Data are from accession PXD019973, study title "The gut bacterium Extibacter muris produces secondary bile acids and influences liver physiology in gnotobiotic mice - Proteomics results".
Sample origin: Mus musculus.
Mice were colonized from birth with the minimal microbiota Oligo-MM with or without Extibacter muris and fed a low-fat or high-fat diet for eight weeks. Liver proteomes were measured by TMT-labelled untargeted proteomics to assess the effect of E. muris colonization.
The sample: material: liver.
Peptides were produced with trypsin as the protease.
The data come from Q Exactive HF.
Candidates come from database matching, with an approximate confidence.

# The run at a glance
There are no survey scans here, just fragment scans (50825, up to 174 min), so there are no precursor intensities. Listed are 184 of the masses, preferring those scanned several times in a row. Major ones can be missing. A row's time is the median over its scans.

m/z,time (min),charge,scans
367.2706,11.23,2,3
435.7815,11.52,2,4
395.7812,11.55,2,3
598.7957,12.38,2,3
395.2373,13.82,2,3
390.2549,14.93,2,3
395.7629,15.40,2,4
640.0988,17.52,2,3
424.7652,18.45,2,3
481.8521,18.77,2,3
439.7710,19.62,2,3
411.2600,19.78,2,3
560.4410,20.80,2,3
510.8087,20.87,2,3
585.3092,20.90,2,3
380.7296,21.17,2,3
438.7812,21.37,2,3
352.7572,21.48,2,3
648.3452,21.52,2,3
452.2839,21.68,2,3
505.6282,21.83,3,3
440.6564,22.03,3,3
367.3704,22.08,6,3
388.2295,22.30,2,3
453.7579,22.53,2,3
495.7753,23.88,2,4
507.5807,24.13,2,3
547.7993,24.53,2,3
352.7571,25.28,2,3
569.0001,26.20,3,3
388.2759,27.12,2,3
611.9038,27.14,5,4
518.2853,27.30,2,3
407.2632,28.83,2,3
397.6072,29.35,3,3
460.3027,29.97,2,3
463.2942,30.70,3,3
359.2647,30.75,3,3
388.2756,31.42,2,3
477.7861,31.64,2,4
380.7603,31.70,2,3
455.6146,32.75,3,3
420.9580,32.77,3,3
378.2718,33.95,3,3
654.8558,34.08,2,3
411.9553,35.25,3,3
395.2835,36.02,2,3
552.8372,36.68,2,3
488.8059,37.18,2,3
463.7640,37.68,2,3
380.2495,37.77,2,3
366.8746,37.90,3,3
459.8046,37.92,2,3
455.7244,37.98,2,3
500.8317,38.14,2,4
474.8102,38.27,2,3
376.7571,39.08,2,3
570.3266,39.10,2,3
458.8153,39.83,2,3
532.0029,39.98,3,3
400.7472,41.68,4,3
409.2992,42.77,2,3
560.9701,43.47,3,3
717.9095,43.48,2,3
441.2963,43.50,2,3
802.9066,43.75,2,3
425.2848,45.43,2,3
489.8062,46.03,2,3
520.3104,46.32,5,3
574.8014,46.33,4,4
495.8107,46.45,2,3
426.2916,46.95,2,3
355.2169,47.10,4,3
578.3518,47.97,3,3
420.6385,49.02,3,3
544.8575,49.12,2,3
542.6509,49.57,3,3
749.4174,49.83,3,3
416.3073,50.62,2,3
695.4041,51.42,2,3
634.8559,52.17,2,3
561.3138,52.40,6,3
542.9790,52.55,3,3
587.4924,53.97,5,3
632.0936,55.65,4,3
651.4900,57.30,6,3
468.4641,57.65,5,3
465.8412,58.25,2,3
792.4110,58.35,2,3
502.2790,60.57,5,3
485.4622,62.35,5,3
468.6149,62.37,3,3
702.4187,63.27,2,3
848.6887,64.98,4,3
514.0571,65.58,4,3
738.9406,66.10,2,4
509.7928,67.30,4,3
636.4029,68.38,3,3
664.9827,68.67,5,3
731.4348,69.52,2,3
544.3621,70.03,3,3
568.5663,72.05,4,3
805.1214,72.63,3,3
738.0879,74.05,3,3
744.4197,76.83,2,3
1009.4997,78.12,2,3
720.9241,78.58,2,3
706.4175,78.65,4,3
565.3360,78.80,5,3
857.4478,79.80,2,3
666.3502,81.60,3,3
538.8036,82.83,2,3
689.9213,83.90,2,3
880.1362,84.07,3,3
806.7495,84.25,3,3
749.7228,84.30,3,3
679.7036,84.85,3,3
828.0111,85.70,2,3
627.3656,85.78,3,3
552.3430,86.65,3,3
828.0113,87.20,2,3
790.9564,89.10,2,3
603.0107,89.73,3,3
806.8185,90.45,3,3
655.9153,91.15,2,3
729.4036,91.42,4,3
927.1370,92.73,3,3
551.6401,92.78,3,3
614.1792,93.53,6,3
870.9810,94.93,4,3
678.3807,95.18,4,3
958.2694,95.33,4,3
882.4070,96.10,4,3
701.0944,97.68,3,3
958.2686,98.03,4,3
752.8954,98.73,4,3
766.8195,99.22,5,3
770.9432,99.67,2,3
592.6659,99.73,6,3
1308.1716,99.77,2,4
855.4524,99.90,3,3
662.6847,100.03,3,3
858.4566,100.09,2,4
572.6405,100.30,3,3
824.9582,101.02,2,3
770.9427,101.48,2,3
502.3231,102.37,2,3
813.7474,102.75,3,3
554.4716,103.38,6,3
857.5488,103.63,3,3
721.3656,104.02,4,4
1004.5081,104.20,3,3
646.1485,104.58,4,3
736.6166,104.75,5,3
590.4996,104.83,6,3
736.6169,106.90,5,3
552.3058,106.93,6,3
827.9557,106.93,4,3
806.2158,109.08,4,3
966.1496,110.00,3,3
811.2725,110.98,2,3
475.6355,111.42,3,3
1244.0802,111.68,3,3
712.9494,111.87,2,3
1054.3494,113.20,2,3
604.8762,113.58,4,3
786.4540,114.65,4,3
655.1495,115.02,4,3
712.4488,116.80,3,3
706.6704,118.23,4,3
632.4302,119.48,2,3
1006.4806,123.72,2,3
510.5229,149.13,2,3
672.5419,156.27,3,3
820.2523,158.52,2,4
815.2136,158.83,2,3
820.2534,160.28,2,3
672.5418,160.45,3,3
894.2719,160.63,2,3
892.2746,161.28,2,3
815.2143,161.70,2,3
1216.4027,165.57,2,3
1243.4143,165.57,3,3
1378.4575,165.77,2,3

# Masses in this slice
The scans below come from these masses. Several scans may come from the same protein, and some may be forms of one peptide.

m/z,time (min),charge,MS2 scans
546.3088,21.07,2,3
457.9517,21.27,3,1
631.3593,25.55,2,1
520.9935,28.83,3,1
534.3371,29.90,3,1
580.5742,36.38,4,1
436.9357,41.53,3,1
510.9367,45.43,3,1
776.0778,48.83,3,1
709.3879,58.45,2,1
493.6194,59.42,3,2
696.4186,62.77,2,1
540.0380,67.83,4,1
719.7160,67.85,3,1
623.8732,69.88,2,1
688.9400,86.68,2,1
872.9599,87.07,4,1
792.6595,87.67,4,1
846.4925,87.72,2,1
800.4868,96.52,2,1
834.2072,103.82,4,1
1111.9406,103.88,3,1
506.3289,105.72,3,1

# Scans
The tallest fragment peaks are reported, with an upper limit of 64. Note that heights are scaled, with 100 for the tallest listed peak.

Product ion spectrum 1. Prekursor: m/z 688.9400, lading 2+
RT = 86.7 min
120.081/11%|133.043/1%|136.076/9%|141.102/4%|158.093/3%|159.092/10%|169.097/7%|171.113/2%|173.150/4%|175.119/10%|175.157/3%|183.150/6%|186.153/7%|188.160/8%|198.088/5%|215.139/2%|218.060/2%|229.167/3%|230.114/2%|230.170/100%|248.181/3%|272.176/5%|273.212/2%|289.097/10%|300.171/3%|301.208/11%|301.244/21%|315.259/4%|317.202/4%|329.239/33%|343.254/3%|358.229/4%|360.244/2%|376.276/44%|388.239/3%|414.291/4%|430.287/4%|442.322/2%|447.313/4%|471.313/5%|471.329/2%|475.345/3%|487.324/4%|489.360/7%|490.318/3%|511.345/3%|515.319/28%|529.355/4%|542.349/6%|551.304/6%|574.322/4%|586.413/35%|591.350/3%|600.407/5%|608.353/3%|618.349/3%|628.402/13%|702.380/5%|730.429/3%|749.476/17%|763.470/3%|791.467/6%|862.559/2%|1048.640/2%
Hits: {"[TMT6plex]-VWIYPIK[TMT6plex]": "near certain, 99%"}
Protein: Mitochondrial amidoxime reducing component 2 (Mtarc2, Q922Q1)
Interpreted peaks:
376.276 → y1
489.360 → y2
586.413 → y3
749.476 → y4
862.559 → y5
1048.640 → y6
329.239 → b1
515.319 → b2
628.402 → b3
791.467 → b4
301.244 → a1
487.324 → a2
600.407 → a3
763.470 → a4
272.176 → int. WI-CO
300.171 → int. WI
136.076 → imm. Y
159.092 → imm. W
230.170 → whole tag

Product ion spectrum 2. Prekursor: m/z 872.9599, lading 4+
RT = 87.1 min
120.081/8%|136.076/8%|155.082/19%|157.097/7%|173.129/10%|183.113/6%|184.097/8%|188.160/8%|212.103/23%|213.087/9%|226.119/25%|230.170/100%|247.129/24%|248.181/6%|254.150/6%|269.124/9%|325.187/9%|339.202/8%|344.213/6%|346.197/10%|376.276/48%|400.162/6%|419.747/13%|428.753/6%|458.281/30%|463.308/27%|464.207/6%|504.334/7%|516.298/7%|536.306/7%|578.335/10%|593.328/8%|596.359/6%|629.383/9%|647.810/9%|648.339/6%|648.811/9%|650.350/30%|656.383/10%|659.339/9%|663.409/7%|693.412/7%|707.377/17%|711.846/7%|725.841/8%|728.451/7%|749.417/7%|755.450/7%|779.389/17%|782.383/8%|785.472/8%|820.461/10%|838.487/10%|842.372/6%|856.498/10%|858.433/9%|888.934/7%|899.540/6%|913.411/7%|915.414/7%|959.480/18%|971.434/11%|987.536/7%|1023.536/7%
Hits: {"[TMT6plex]-NSPMAQTPPC[Carbamidomethyl]HLPNIPGVTSPGALIEDSK[TMT6plex] as its M+2 isotope": "very likely, 85%"}
Protein: Eukaryotic translation initiation factor 4E-binding protein 2 (Eif4ebp2, P70445)
Interpreted peaks:
376.276 → y1
463.308 → y2
578.335 → y3
707.377 → y4
820.461 → y5
344.213 → b1
659.339 → b4
858.433 → b6
959.480 → b7
725.841 → b11^2
782.383 → b12^2
226.119 → int. PGA
254.150 → int. PGV
325.187 → int. LPN
339.202 → int. PGAL
230.170 → whole tag
Probably co-isolated: [TMT6plex]-IDPTVTMMQVEEK[TMT6plex]PDVTYSDVGGC[Carbamidomethyl]K[TMT6plex] (4+, m/z 872.45): b2 458.281, y2 536.306, y3 593.328, y4 650.350, b4 656.383, y5 749.417, b5 755.450, b6 856.498, b7 987.536

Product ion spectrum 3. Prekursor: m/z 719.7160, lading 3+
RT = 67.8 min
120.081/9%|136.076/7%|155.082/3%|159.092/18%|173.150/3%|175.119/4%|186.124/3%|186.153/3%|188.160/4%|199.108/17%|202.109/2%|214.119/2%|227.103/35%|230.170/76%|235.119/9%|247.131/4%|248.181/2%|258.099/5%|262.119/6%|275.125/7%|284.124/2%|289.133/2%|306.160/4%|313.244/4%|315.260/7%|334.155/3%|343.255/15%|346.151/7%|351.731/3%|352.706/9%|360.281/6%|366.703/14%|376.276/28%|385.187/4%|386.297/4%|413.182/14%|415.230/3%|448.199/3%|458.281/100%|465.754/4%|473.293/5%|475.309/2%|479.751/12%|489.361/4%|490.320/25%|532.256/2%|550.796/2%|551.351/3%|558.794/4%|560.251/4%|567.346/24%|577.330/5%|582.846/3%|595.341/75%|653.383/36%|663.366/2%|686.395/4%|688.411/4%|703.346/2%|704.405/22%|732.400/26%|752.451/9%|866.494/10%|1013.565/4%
Hits: {"[TMT6plex]-LDHHPEWFNVYNK[TMT6plex]": "near certain, 99%"}
Protein: Pterin-4-alpha-carbinolamine dehydratase (Pcbd1, P61458)
Interpreted peaks:
376.276 → y1
490.320 → y2
653.383 → y3
752.451 → y4
866.494 → y5
1013.565 → y6
343.255 → b1
458.281 → b2
595.341 → b3
732.400 → b4
366.703 → b4^2
415.230 → b5^2
479.751 → b6^2
703.346 → b9^2
473.293 → y2-NH3
577.330 → b3-H2O
315.260 → a1
567.346 → a3
704.405 → a4
186.124 → int. NV-CO
199.108 → int. PE-CO
214.119 → int. NV
227.103 → int. PE
235.119 → int. HP
247.131 → int. HH-CO
262.119 → int. FN
275.125 → int. HH
306.160 → int. WF-CO
334.155 → int. WF
413.182 → int. PEW
448.199 → int. WFN
560.251 → int. PEWF
120.081 → imm. F
136.076 → imm. Y
159.092 → imm. W
230.170 → whole tag

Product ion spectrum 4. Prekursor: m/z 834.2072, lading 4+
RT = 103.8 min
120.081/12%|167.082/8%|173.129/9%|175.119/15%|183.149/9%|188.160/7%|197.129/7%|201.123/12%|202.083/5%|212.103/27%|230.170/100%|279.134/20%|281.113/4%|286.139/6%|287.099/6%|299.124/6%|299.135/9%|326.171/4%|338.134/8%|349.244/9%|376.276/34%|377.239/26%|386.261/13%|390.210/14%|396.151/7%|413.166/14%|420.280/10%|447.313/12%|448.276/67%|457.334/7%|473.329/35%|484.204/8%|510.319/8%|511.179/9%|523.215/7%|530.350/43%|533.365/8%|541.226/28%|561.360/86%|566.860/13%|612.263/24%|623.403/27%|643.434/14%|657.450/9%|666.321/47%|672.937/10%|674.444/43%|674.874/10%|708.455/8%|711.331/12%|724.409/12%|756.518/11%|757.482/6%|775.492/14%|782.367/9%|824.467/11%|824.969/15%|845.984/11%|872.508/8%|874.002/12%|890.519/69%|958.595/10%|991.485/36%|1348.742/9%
Hits: {"[TMT6plex]-FAILTDPNSNDGLVTVVK[TMT6plex]PIDFETNR": "near certain, 99%"}
Protein: Cadherin-2 (Cdh2, P15116)
Interpreted peaks:
175.119 → y1
390.210 → y3
666.321 → y5
991.485 → y8
1348.742 → y9
674.874 → y9^2
724.409 → y10^2
824.467 → y12^2
874.002 → y13^2
377.239 → b1
448.276 → b2
561.360 → b3
674.444 → b4
775.492 → b5
890.519 → b6
757.482 → b5-H2O
872.508 → b6-H2O
349.244 → a1
420.280 → a2
533.365 → a3
173.129 → int. VT-CO
201.123 → int. VT
202.083 → int. NS
212.103 → int. PN
286.139 → int. DGL
287.099 → int. NDG
299.135 → int. PNS
326.171 → int. PID
457.334 → int. VK[TMT6plex]
657.450 → int. TVVK[TMT6plex]
120.081 → imm. F
230.170 → whole tag
824.969 → y12^2 isotope

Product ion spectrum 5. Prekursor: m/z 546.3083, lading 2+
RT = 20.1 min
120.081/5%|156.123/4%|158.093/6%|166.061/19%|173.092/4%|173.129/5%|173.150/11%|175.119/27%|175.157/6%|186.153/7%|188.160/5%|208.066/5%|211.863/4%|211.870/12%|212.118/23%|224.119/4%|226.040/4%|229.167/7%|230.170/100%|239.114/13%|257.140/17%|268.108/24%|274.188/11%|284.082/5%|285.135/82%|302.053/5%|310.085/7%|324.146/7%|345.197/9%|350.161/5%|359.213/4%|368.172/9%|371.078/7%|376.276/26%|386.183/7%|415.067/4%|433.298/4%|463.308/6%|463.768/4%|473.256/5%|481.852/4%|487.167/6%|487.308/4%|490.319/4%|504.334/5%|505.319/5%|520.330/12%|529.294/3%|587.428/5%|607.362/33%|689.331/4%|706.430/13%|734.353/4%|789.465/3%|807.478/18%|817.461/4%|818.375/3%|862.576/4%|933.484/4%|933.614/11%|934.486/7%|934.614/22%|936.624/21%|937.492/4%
Hits: {"FHTVSGSK[TMT6plex]": "near certain, 99%"}
Protein: Heterogeneous nuclear ribonucleoprotein A/B (Hnrnpab, Q99020)
Interpreted peaks:
376.276 → y1
463.308 → y2
520.330 → y3
607.362 → y4
706.430 → y5
807.478 → y6
285.135 → b2
386.183 → b3
789.465 → y6-H2O
463.768 → y7-H2O^2
368.172 → b3-H2O
257.140 → a2
120.081 → imm. F
230.170 → whole tag

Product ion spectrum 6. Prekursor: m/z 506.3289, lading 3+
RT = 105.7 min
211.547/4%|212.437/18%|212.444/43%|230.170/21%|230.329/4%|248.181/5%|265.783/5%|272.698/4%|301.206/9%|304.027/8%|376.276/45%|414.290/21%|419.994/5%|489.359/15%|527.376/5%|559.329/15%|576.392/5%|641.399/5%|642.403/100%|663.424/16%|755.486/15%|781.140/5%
Hits: {"[TMT6plex]-ALIDIVSSLK[TMT6plex]": "near certain, 99%"}
Protein: Acyl-CoA 6-desaturase (Fads2, Q9Z0R9)
Interpreted peaks:
376.276 → y1
489.359 → y2
576.392 → y3
663.424 → y4
301.206 → b1
414.290 → b2
527.376 → b3
642.403 → b4
755.486 → b5
230.170 → whole tag

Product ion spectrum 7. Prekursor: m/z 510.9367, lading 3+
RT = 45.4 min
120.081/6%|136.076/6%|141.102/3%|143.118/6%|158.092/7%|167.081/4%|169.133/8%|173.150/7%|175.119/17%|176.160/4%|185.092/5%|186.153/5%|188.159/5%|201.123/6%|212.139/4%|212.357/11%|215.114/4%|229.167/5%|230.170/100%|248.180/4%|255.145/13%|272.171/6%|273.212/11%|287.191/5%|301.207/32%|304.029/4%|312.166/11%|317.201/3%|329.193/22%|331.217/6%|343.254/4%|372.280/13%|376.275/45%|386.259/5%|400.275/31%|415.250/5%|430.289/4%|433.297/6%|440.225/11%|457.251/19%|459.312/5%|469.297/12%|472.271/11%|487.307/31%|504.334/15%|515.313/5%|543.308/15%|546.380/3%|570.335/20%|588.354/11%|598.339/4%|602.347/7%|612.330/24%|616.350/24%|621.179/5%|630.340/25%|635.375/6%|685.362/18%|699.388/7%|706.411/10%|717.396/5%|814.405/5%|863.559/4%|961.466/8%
Hits: {"[TMT6plex]-AVSETEDLQGPR": "near certain, 99%"}
Protein: AN1-type zinc finger protein 6 (Zfand6, Q9DCH6)
Interpreted peaks:
175.119 → y1
272.171 → y2
329.193 → y3
457.251 → y4
570.335 → y5
685.362 → y6
814.405 → y7
301.207 → b1
400.275 → b2
487.307 → b3
616.350 → b4
717.396 → b5
961.466 → b7
158.092 → y1-NH3
255.145 → y2-NH3
312.166 → y3-NH3
440.225 → y4-NH3
469.297 → b3-H2O
598.339 → b4-H2O
699.388 → b5-H2O
273.212 → a1
372.280 → a2
459.312 → a3
588.354 → a4
230.170 → whole tag
Probably co-isolated: [TMT6plex]-GQGASPVAMQK[TMT6plex] (3+, m/z 511.29): y1 376.275, b2 415.250, b3 472.271, y2 504.334, b4 543.308, b5 630.340, y3 635.375, y4 706.411

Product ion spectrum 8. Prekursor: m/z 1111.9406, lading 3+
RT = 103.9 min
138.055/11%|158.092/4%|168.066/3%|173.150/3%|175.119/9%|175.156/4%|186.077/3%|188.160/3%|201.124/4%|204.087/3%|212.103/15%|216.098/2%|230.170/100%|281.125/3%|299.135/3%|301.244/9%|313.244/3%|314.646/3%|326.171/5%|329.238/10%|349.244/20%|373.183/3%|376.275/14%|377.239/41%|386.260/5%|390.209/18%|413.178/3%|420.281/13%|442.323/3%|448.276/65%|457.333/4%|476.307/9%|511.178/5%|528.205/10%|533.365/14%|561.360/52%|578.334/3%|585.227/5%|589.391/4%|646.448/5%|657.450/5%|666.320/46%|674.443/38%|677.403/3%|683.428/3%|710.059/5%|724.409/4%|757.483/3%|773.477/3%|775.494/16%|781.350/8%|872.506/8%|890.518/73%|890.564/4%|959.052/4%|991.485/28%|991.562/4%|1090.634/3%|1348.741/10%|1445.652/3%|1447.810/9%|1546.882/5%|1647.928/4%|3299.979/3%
The same neutral mass as scan 4, in a different charge state and at about the same time. Recurring here: that scan's b5, b6, y1, y3, y5, y8, y9 and y10^2.
Hits: {"[TMT6plex]-FAILTDPNSNDGLVTVVK[TMT6plex]PIDFETNR": "near certain, 99%"}
Protein: Cadherin-2 (Cdh2, P15116)
Interpreted peaks:
175.119 → y1
390.209 → y3
666.320 → y5
781.350 → y6
991.485 → y8
1348.741 → y9
1447.810 → y10
724.409 → y10^2
1546.882 → y11
1647.928 → y12
959.052 → y15^2
377.239 → b1
448.276 → b2
561.360 → b3
674.443 → b4
775.494 → b5
890.518 → b6
158.092 → y1-NH3
373.183 → y3-NH3
757.483 → b5-H2O
872.506 → b6-H2O
349.244 → a1
420.281 → a2
533.365 → a3
646.448 → a4
201.124 → int. VT
212.103 → int. PN
216.098 → int. TN
281.125 → int. PNS-H2O
299.135 → int. PNS
326.171 → int. PID
413.178 → int. PNSN
457.333 → int. VK[TMT6plex]
528.205 → int. PNSND
585.227 → int. PNSNDG
657.450 → int. TVVK[TMT6plex]
683.428 → int. K[TMT6plex]PID
230.170 → whole tag

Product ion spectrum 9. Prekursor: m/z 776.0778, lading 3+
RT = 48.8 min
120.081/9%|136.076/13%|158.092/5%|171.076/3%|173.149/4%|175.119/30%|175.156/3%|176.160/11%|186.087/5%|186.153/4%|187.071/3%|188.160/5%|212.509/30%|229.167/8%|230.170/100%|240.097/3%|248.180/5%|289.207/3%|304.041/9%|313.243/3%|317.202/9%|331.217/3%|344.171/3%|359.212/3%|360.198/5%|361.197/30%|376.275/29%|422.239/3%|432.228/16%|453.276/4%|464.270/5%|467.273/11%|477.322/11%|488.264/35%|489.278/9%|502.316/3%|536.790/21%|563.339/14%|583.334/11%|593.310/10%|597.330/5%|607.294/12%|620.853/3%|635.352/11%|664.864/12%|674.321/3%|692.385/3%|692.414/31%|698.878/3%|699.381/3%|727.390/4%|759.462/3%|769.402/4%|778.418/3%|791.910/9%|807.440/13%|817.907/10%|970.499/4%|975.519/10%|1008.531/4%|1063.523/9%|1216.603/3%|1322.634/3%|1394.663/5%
Hits: {"[TMT6plex]-SDSGK[TMT6plex]PYYYN[Deamidated]SQTK[TMT6plex]": "near certain, 99%"}
Protein: Pre-mRNA-processing factor 40 homolog A (Prpf40a, Q9R1C7)
Interpreted peaks:
376.275 → y1
477.322 → y2
692.414 → y4
807.440 → y5
970.499 → y6
317.202 → b1
432.228 → b2
467.273 → b5^2
597.330 → b7^2
817.907 → b10^2
289.207 → a1
502.316 → int. SGK[TMT6plex]
136.076 → imm. Y
230.170 → whole tag

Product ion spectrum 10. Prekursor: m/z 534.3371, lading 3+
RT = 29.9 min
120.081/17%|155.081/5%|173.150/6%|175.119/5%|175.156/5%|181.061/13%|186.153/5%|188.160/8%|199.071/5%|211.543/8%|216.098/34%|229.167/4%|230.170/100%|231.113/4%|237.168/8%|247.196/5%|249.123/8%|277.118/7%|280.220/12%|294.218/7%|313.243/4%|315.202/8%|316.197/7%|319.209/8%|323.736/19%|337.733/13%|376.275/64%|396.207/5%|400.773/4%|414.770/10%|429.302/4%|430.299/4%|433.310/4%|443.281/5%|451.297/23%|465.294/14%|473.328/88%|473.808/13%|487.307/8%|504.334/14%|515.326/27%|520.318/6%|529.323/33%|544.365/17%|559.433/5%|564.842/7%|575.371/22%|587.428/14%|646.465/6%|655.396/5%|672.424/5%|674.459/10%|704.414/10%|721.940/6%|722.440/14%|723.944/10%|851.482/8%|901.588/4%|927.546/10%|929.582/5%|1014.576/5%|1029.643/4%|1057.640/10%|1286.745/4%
Hits: {"[TMT6plex]-K[TMT6plex]SPGTQAPK[TMT6plex]": "near certain, 99%"}
Protein: Nucleolar and coiled-body phosphoprotein 1 (Nolc1, E9Q5C9)
Interpreted peaks:
376.275 → y1
473.328 → y2
237.168 → y2^2
544.365 → y3
672.424 → y4
927.546 → y7
1014.576 → y8
587.428 → b1
294.218 → b1^2
674.459 → b2
337.733 → b2^2
414.770 → b4^2
929.582 → b5
465.294 → b5^2
1057.640 → b6
529.323 → b6^2
564.842 → b7^2
655.396 → y4-NH3
520.318 → b6-H2O^2
559.433 → a1
646.465 → a2
901.588 → a5
1029.643 → a6
155.081 → int. PG
230.170 → whole tag

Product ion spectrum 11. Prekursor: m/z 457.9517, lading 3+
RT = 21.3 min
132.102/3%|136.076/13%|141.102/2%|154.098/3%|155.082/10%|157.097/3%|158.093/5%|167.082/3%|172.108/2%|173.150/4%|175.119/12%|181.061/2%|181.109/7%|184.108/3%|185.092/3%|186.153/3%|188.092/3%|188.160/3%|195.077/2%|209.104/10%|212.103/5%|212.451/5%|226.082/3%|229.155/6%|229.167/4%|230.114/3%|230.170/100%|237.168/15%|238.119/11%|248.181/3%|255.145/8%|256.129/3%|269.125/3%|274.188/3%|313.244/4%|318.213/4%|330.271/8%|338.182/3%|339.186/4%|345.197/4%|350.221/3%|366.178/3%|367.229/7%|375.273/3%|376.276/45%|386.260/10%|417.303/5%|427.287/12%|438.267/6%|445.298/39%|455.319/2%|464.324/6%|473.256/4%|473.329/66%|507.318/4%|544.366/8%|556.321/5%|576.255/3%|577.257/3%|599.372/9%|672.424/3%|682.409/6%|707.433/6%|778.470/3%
Compared with scan 10, the neutral mass is about 229.16 Da lighter. The peaks in common include that scan's y1, y2, y2^2, y3 and y4. Shifted by that mass: scan 10's b2 to 445.298.
Hits: {"K[TMT6plex]SPGTQAPK[TMT6plex]": "very likely, 85%"}
Protein: Nucleolar and coiled-body phosphoprotein 1 (Nolc1, E9Q5C9)
Interpreted peaks:
376.276 → y1
473.329 → y2
237.168 → y2^2
544.366 → y3
672.424 → y4
445.298 → b2
599.372 → b4
455.319 → y2-H2O
427.287 → b2-H2O
682.409 → b5-H2O
330.271 → a1
417.303 → a2
238.119 → int. PGT-H2O
256.129 → int. PGT
230.170 → whole tag

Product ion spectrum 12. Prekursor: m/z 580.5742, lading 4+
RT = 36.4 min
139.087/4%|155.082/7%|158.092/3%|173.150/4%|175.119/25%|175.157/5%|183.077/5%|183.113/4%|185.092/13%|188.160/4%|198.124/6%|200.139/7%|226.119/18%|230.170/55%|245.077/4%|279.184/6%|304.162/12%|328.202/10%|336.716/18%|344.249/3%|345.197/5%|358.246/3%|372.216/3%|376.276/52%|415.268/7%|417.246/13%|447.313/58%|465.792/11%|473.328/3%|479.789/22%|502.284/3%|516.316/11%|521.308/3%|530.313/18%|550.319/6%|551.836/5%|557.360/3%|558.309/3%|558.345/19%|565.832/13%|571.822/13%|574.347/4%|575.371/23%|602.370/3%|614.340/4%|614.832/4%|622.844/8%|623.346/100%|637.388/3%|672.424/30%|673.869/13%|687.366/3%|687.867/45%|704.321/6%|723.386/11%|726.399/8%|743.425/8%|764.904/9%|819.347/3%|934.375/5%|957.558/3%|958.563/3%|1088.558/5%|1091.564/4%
Hits: {"[TMT6plex]-K[TMT6plex]QNETADEATTPQAK[TMT6plex]": "near certain, 99%"}
Protein: Nucleolar and coiled-body phosphoprotein 1 (Nolc1, E9Q5C9)
Interpreted peaks:
376.276 → y1
447.313 → y2
575.371 → y3
672.424 → y4
336.716 → y4^2
358.246 → b2^2
415.268 → b3^2
958.563 → b4
479.789 → b4^2
530.313 → b5^2
565.832 → b6^2
623.346 → b7^2
687.867 → b8^2
723.386 → b9^2
557.360 → y3-H2O
558.345 → y3-NH3
328.202 → y4-NH3^2
521.308 → b5-H2O^2
614.340 → b7-H2O^2
614.832 → b7-NH3^2
764.904 → b10-H2O^2
198.124 → int. PQ-CO
226.119 → int. PQ
245.077 → int. DE
230.170 → whole tag

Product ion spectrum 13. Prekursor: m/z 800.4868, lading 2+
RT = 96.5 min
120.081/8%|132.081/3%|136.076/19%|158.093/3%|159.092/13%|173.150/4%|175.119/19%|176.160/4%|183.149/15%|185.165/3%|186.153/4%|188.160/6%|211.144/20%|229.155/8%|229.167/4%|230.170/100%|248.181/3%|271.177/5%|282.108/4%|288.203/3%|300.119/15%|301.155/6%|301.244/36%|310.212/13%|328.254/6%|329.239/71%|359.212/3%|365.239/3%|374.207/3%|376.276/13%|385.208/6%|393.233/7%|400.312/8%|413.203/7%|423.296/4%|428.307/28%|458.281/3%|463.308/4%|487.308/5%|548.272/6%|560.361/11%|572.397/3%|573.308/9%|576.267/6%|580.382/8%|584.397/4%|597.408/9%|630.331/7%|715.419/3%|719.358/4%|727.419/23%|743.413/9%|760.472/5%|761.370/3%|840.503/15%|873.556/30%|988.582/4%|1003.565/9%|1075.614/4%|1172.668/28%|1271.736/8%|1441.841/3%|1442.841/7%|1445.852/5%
Hits: {"[TMT6plex]-VVPSDLYPLVLR": "near certain, 99%"}
Protein: Nucleolar and coiled-body phosphoprotein 1 (Nolc1, E9Q5C9)
Interpreted peaks:
175.119 → y1
288.203 → y2
597.408 → y5
760.472 → y6
873.556 → y7
988.582 → y8
1075.614 → y9
1172.668 → y10
1271.736 → y11
329.239 → b1
428.307 → b2
727.419 → b5
840.503 → b6
1003.565 → b7
158.093 → y1-NH3
271.177 → y2-NH3
580.382 → y5-NH3
301.244 → a1
400.312 → a2
183.149 → int. PL-CO
211.144 → int. PL
282.108 → int. PSD-H2O
300.119 → int. PSD
310.212 → int. PLV
374.207 → int. LYP
413.203 → int. PSDL
423.296 → int. PLVL
576.267 → int. PSDLY
136.076 → imm. Y
230.170 → whole tag

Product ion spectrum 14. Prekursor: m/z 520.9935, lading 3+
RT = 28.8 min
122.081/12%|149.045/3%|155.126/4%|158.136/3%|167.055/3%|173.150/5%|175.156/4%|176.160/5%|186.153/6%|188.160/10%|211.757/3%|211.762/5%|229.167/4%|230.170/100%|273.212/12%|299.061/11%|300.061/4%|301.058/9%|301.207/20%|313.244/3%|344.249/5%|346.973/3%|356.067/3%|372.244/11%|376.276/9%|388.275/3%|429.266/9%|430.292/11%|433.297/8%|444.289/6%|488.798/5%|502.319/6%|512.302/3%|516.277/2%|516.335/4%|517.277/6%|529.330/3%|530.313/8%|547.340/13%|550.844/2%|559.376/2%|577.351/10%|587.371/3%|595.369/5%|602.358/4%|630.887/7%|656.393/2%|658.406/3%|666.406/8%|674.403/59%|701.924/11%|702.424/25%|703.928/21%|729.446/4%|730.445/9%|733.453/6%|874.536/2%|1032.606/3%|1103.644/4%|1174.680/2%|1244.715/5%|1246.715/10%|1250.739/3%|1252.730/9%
Hits: {"[TMT6plex]-AAGTK[TMT6plex]PGSGK[TMT6plex]": "near certain, 99%"}
Protein: Nucleolar and coiled-body phosphoprotein 1 (Nolc1, E9Q5C9)
Interpreted peaks:
376.276 → y1
433.297 → y2
577.351 → y4
674.403 → y5
516.335 → y6^2
595.369 → y8^2
630.887 → y9^2
301.207 → b1
372.244 → b2
429.266 → b3
530.313 → b4
444.289 → b5^2
502.319 → y3-H2O
656.393 → y5-H2O
512.302 → b4-H2O
273.212 → a1
344.249 → a2
587.371 → int. AGTK[TMT6plex]
230.170 → whole tag

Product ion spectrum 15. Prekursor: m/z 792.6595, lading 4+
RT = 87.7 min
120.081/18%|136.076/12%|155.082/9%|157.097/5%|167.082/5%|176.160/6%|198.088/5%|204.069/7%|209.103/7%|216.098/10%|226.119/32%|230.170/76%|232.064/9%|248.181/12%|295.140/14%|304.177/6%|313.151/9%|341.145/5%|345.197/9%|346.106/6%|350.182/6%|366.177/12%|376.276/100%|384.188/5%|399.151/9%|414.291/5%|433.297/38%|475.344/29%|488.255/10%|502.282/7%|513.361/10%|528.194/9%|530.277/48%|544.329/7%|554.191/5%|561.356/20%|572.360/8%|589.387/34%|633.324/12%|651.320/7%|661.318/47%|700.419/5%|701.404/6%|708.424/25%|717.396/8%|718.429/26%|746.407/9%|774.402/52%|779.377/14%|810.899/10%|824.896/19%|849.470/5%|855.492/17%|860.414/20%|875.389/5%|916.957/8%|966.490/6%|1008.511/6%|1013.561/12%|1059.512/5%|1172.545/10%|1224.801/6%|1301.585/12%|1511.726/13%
Hits: {"[TMT6plex]-DGQMLPGEDEPLHALVTANTMENVK[TMT6plex]": "near certain, 99%"}
Protein: Splicing factor 1 (Sf1, Q64213)
Interpreted peaks:
376.276 → y1
475.344 → y2
589.387 → y3
718.429 → y4
849.470 → y5
345.197 → b1
530.277 → b3
661.318 → b4
774.402 → b5
1172.545 → b9
1301.585 → b10
1511.726 → b12
824.896 → b13^2
860.414 → b14^2
916.957 → b15^2
966.490 → b16^2
572.360 → y3-NH3
700.419 → y4-H2O
701.404 → y4-NH3
502.282 → a3
633.324 → a4
746.407 → a5
155.082 → int. PG
198.088 → int. NT-H2O
209.103 → int. HA
216.098 → int. NT
399.151 → int. PGED
528.194 → int. PGEDE
230.170 → whole tag

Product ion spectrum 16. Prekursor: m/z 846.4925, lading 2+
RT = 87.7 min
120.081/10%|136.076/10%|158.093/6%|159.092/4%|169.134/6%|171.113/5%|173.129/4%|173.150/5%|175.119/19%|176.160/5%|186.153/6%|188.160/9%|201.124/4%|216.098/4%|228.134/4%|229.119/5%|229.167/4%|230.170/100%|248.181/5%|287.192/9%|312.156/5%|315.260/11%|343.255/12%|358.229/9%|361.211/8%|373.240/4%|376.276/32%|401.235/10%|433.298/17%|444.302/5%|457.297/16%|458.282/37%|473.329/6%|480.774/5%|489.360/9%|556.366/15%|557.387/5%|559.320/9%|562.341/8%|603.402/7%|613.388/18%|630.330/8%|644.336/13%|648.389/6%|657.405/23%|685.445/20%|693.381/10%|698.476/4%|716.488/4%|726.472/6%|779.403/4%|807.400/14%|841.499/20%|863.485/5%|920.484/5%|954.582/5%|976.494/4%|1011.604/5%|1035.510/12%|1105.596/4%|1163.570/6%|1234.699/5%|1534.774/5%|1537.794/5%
Hits: {"[TMT6plex]-LN[Deamidated]GDFAQLNLK[TMT6plex]": "near certain, 99%"}
Protein: Cadherin-2 (Cdh2, P15116)
Interpreted peaks:
376.276 → y1
489.360 → y2
603.402 → y3
716.488 → y4
1234.699 → y9
343.255 → b1
458.282 → b2
630.330 → b4
976.494 → b7
698.476 → y4-H2O
315.260 → a1
120.081 → imm. F
230.170 → whole tag

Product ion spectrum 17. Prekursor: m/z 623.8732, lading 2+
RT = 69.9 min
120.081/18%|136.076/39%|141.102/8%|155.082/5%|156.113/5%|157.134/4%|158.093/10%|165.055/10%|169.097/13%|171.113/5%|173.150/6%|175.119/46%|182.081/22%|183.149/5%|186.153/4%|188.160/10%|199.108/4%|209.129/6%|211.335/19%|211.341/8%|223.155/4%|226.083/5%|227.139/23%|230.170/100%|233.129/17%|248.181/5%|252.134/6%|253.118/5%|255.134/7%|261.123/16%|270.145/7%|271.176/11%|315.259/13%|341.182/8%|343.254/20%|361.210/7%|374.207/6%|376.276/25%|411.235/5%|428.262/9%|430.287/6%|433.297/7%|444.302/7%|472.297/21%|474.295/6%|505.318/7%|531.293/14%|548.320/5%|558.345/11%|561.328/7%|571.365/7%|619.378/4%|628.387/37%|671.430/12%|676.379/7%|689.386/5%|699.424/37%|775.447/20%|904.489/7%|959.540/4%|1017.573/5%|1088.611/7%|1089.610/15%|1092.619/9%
Hits: {"[TMT6plex]-LEVGAPYLR": "near certain, 99%"}
Protein: Protocadherin 1 (Pcdh1, Q8CFX3)
Interpreted peaks:
175.119 → y1
548.320 → y4
676.379 → y6
775.447 → y7
904.489 → y8
343.254 → b1
472.297 → b2
571.365 → b3
628.387 → b4
699.424 → b5
959.540 → b7
158.093 → y1-NH3
271.176 → y2-NH3
531.293 → y4-NH3
315.259 → a1
444.302 → a2
671.430 → a5
374.207 → int. PYL
136.076 → imm. Y
230.170 → whole tag

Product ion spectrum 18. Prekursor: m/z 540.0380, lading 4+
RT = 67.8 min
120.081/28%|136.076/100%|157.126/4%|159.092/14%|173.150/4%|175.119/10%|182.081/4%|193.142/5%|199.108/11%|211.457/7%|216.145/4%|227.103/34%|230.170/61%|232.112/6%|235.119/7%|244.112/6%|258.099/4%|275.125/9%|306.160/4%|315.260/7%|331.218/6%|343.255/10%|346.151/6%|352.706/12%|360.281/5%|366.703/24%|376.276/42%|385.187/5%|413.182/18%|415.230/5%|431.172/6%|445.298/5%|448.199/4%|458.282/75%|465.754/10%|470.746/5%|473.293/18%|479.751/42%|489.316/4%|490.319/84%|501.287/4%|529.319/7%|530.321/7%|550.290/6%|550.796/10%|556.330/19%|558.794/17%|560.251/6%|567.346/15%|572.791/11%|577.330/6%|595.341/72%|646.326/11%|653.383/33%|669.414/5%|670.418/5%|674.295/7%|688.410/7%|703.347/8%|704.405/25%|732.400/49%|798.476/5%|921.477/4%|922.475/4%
Same neutral mass as scan 3, in a different charge state and at about the same time. The peaks in common include that scan's b4, b4^2, b5^2, b6^2, b9^2, y1, y2 and y3.
Hits: {"[TMT6plex]-LDHHPEWFNVYNK[TMT6plex]": "near certain, 99%"}
Protein: Pterin-4-alpha-carbinolamine dehydratase (Pcbd1, P61458)
Interpreted peaks:
376.276 → y1
490.319 → y2
653.383 → y3
343.255 → b1
458.282 → b2
595.341 → b3
732.400 → b4
366.703 → b4^2
415.230 → b5^2
479.751 → b6^2
572.791 → b7^2
646.326 → b8^2
703.347 → b9^2
473.293 → y2-NH3
577.330 → b3-H2O
470.746 → b6-H2O^2
315.260 → a1
567.346 → a3
704.405 → a4
199.108 → int. PE-CO
227.103 → int. PE
235.119 → int. HP
275.125 → int. HH
413.182 → int. PEW
448.199 → int. WFN
560.251 → int. PEWF
674.295 → int. PEWFN
120.081 → imm. F
136.076 → imm. Y
159.092 → imm. W
230.170 → whole tag

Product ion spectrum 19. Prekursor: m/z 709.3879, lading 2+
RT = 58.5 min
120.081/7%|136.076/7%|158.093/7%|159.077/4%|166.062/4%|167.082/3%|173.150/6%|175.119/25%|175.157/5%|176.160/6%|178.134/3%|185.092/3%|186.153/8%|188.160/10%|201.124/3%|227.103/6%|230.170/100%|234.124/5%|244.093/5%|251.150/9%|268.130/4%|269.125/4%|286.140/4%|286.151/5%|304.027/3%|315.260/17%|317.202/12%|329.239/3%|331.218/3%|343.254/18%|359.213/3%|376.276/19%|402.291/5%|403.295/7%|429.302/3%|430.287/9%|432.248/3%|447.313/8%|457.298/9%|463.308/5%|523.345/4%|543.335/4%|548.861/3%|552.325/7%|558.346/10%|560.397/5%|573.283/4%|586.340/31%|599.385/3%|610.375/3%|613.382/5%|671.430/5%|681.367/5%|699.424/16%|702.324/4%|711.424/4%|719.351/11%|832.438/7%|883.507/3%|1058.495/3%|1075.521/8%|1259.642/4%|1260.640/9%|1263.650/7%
Hits: {"[TMT6plex]-INELPSTMQR": "near certain, 99%"}
Protein: Protein numb homolog (Numb, Q9QZS3)
Interpreted peaks:
175.119 → y1
719.351 → y6
832.438 → y7
1075.521 → y9
343.254 → b1
457.298 → b2
586.340 → b3
699.424 → b4
883.507 → b6
158.093 → y1-NH3
286.151 → y2-NH3
702.324 → y6-NH3
1058.495 → y9-NH3
315.260 → a1
429.302 → a2
558.346 → a3
671.430 → a4
268.130 → int. PST-H2O
286.140 → int. PST
230.170 → whole tag

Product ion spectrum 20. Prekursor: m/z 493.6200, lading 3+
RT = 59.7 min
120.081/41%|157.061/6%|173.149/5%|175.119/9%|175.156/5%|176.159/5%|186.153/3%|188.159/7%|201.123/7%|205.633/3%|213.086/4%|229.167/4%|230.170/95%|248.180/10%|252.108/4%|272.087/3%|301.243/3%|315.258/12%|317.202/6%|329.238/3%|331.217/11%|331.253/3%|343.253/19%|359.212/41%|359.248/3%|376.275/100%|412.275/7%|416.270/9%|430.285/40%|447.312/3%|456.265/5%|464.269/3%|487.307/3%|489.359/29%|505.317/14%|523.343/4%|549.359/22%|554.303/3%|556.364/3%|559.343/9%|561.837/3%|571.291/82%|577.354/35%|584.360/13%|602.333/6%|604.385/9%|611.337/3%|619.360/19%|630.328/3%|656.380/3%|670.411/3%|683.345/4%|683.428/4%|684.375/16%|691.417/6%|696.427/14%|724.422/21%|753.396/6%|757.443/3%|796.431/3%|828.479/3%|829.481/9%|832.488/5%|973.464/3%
Hits: {"[TMT6plex]-VSPAVIEHLER": "very likely, 90%"}
Protein: Glutamyl-tRNA(Gln) amidotransferase subunit C, mitochondrial (Gatc, Q8CBY0)
Interpreted peaks:
175.119 → y1
554.303 → y4
683.345 → y5
796.431 → y6
329.238 → b1
416.270 → b2
584.360 → b4
683.428 → b5
301.243 → a1
556.364 → a4
230.170 → whole tag

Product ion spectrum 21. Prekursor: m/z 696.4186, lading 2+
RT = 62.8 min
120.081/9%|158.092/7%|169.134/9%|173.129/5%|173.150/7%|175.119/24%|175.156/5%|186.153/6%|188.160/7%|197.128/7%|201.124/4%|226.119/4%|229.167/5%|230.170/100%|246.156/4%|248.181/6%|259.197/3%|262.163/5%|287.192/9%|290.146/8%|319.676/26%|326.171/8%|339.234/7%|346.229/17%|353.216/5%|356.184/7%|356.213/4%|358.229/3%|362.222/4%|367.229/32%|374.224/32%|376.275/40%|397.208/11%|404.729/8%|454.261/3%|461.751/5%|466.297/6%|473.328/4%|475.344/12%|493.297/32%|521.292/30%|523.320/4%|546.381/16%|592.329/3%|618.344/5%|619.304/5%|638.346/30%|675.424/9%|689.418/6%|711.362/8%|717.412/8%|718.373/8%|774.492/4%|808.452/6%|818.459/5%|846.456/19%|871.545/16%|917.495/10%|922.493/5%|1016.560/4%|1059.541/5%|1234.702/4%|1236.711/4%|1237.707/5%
Hits: {"[TMT6plex]-GSFPVEAVK[TMT6plex]": "near certain, 99%"}
Protein: Pyruvate kinase PKLR (Pklr, P53657)
Interpreted peaks:
376.275 → y1
475.344 → y2
546.381 → y3
675.424 → y4
774.492 → y5
871.545 → y6
287.192 → b1
374.224 → b2
521.292 → b3
618.344 → b4
717.412 → b5
846.456 → b6
917.495 → b7
1016.560 → b8
356.213 → b2-H2O
259.197 → a1
346.229 → a2
493.297 → a3
689.418 → a5
818.459 → a6
326.171 → int. PVE
397.208 → int. PVEA
120.081 → imm. F
230.170 → whole tag
Probably co-isolated: [TMT6plex]-HVGDLGNVTAGK[TMT6plex]DGVANVSIEDR (4+, m/z 696.13): y1 175.119, y2 290.146, b2 466.297, b3 523.320, y5 619.304, b4 638.346, y6 718.373, b6 808.452, b7 922.493, y10 1059.541

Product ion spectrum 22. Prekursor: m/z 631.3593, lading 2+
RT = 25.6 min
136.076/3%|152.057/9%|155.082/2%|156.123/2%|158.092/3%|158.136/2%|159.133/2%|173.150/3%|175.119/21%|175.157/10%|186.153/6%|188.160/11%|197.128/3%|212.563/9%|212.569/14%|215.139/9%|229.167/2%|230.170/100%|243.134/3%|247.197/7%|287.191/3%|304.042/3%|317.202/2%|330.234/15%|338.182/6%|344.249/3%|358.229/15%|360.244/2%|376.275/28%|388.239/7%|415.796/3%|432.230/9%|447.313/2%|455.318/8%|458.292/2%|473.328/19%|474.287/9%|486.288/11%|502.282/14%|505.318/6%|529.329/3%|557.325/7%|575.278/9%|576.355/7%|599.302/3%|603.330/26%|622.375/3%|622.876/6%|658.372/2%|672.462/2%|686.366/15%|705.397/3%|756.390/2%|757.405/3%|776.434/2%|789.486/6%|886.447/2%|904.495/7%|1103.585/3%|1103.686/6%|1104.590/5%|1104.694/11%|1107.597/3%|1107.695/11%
Hits: {"[TMT6plex]-QQAEAEK[TMT6plex]": "near certain, 99%"}
Protein: ATP-dependent clpX-like chaperone, mitochondrial (Clpx, Q9JHS4)
Interpreted peaks:
376.275 → y1
505.318 → y2
576.355 → y3
705.397 → y4
776.434 → y5
904.495 → y6
358.229 → b1
486.288 → b2
557.325 → b3
686.366 → b4
757.405 → b5
886.447 → b6
330.234 → a1
458.292 → a2
529.329 → a3
658.372 → a4
230.170 → whole tag

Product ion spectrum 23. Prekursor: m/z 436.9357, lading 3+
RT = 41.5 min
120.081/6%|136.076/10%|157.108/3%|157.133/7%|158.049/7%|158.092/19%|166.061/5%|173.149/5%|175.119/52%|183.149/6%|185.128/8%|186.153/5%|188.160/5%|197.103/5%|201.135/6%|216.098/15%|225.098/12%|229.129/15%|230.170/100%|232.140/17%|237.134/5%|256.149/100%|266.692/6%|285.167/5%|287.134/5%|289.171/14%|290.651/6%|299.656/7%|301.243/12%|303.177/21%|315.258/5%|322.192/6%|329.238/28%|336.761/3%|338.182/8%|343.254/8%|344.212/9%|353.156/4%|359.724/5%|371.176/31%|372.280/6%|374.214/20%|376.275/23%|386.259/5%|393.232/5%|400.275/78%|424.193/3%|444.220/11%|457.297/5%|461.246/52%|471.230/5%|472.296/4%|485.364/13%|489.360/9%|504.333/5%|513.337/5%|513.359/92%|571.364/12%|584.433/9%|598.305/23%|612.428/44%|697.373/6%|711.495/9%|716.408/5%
Hits: {"[TMT6plex]-VALVVHSGAAR": "near certain, 99%"}
Protein: Syntaxin-4 (Stx4, P70452)
Interpreted peaks:
175.119 → y1
374.214 → y4
461.246 → y5
598.305 → y6
299.656 → y6^2
697.373 → y7
329.238 → b1
400.275 → b2
513.359 → b3
612.428 → b4
711.495 → b5
157.108 → y1-H2O
158.092 → y1-NH3
229.129 → y2-NH3
444.220 → y5-NH3
290.651 → y6-H2O^2
301.243 → a1
372.280 → a2
485.364 → a3
584.433 → a4
157.133 → int. AL-CO
185.128 → int. AL
197.103 → int. HS-CO
216.098 → int. SGA
225.098 → int. HS
237.134 → int. VH
287.134 → int. SGAA
353.156 → int. HSGA
230.170 → whole tag

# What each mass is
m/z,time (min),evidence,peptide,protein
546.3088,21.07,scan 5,FHTVSGSK[TMT6plex],Hnrnpab
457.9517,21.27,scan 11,K[TMT6plex]SPGTQAPK[TMT6plex],Nolc1
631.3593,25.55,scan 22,[TMT6plex]-QQAEAEK[TMT6plex],Clpx
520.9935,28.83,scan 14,[TMT6plex]-AAGTK[TMT6plex]PGSGK[TMT6plex],Nolc1
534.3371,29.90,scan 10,[TMT6plex]-K[TMT6plex]SPGTQAPK[TMT6plex],Nolc1
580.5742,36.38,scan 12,[TMT6plex]-K[TMT6plex]QNETADEATTPQAK[TMT6plex],Nolc1
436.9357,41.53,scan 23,[TMT6plex]-VALVVHSGAAR,Stx4
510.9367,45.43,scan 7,[TMT6plex]-AVSETEDLQGPR,Zfand6
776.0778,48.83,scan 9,[TMT6plex]-SDSGK[TMT6plex]PYYYN[Deamidated]SQTK[TMT6plex],Prpf40a
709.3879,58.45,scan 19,[TMT6plex]-INELPSTMQR,Numb
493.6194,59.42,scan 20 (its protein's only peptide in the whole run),[TMT6plex]-VSPAVIEHLER,Gatc (rests on one peptide)
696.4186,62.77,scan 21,[TMT6plex]-GSFPVEAVK[TMT6plex],Pklr
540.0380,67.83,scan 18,[TMT6plex]-LDHHPEWFNVYNK[TMT6plex],Pcbd1
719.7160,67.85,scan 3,[TMT6plex]-LDHHPEWFNVYNK[TMT6plex],Pcbd1
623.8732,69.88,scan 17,[TMT6plex]-LEVGAPYLR,Pcdh1
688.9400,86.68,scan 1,[TMT6plex]-VWIYPIK[TMT6plex],Mtarc2
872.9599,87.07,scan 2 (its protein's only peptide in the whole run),[TMT6plex]-NSPMAQTPPC[Carbamidomethyl]HLPNIPGVTSPGALIEDSK[TMT6plex] as its M+2 isotope,Eif4ebp2 (rests on one peptide)
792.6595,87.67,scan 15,[TMT6plex]-DGQMLPGEDEPLHALVTANTMENVK[TMT6plex],Sf1
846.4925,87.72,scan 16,[TMT6plex]-LN[Deamidated]GDFAQLNLK[TMT6plex],Cdh2
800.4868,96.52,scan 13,[TMT6plex]-VVPSDLYPLVLR,Nolc1
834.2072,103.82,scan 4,[TMT6plex]-FAILTDPNSNDGLVTVVK[TMT6plex]PIDFETNR,Cdh2
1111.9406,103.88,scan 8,[TMT6plex]-FAILTDPNSNDGLVTVVK[TMT6plex]PIDFETNR,Cdh2
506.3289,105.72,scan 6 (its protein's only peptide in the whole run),[TMT6plex]-ALIDIVSSLK[TMT6plex],Fads2 (rests on one peptide)

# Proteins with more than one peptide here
- Scans 4, 8 and 16: 2 peptides of Cadherin-2 (Cdh2, P15116). These scans cover residues 431-456 and 657-667 of its 906 residues.
- Scans 10, 11, 12, 13 and 14: 4 peptides of Nucleolar and coiled-body phosphoprotein 1 (Nolc1, E9Q5C9). These scans cover residues 9-20, 311-319, 578-587 and 590-604 of its 702 residues.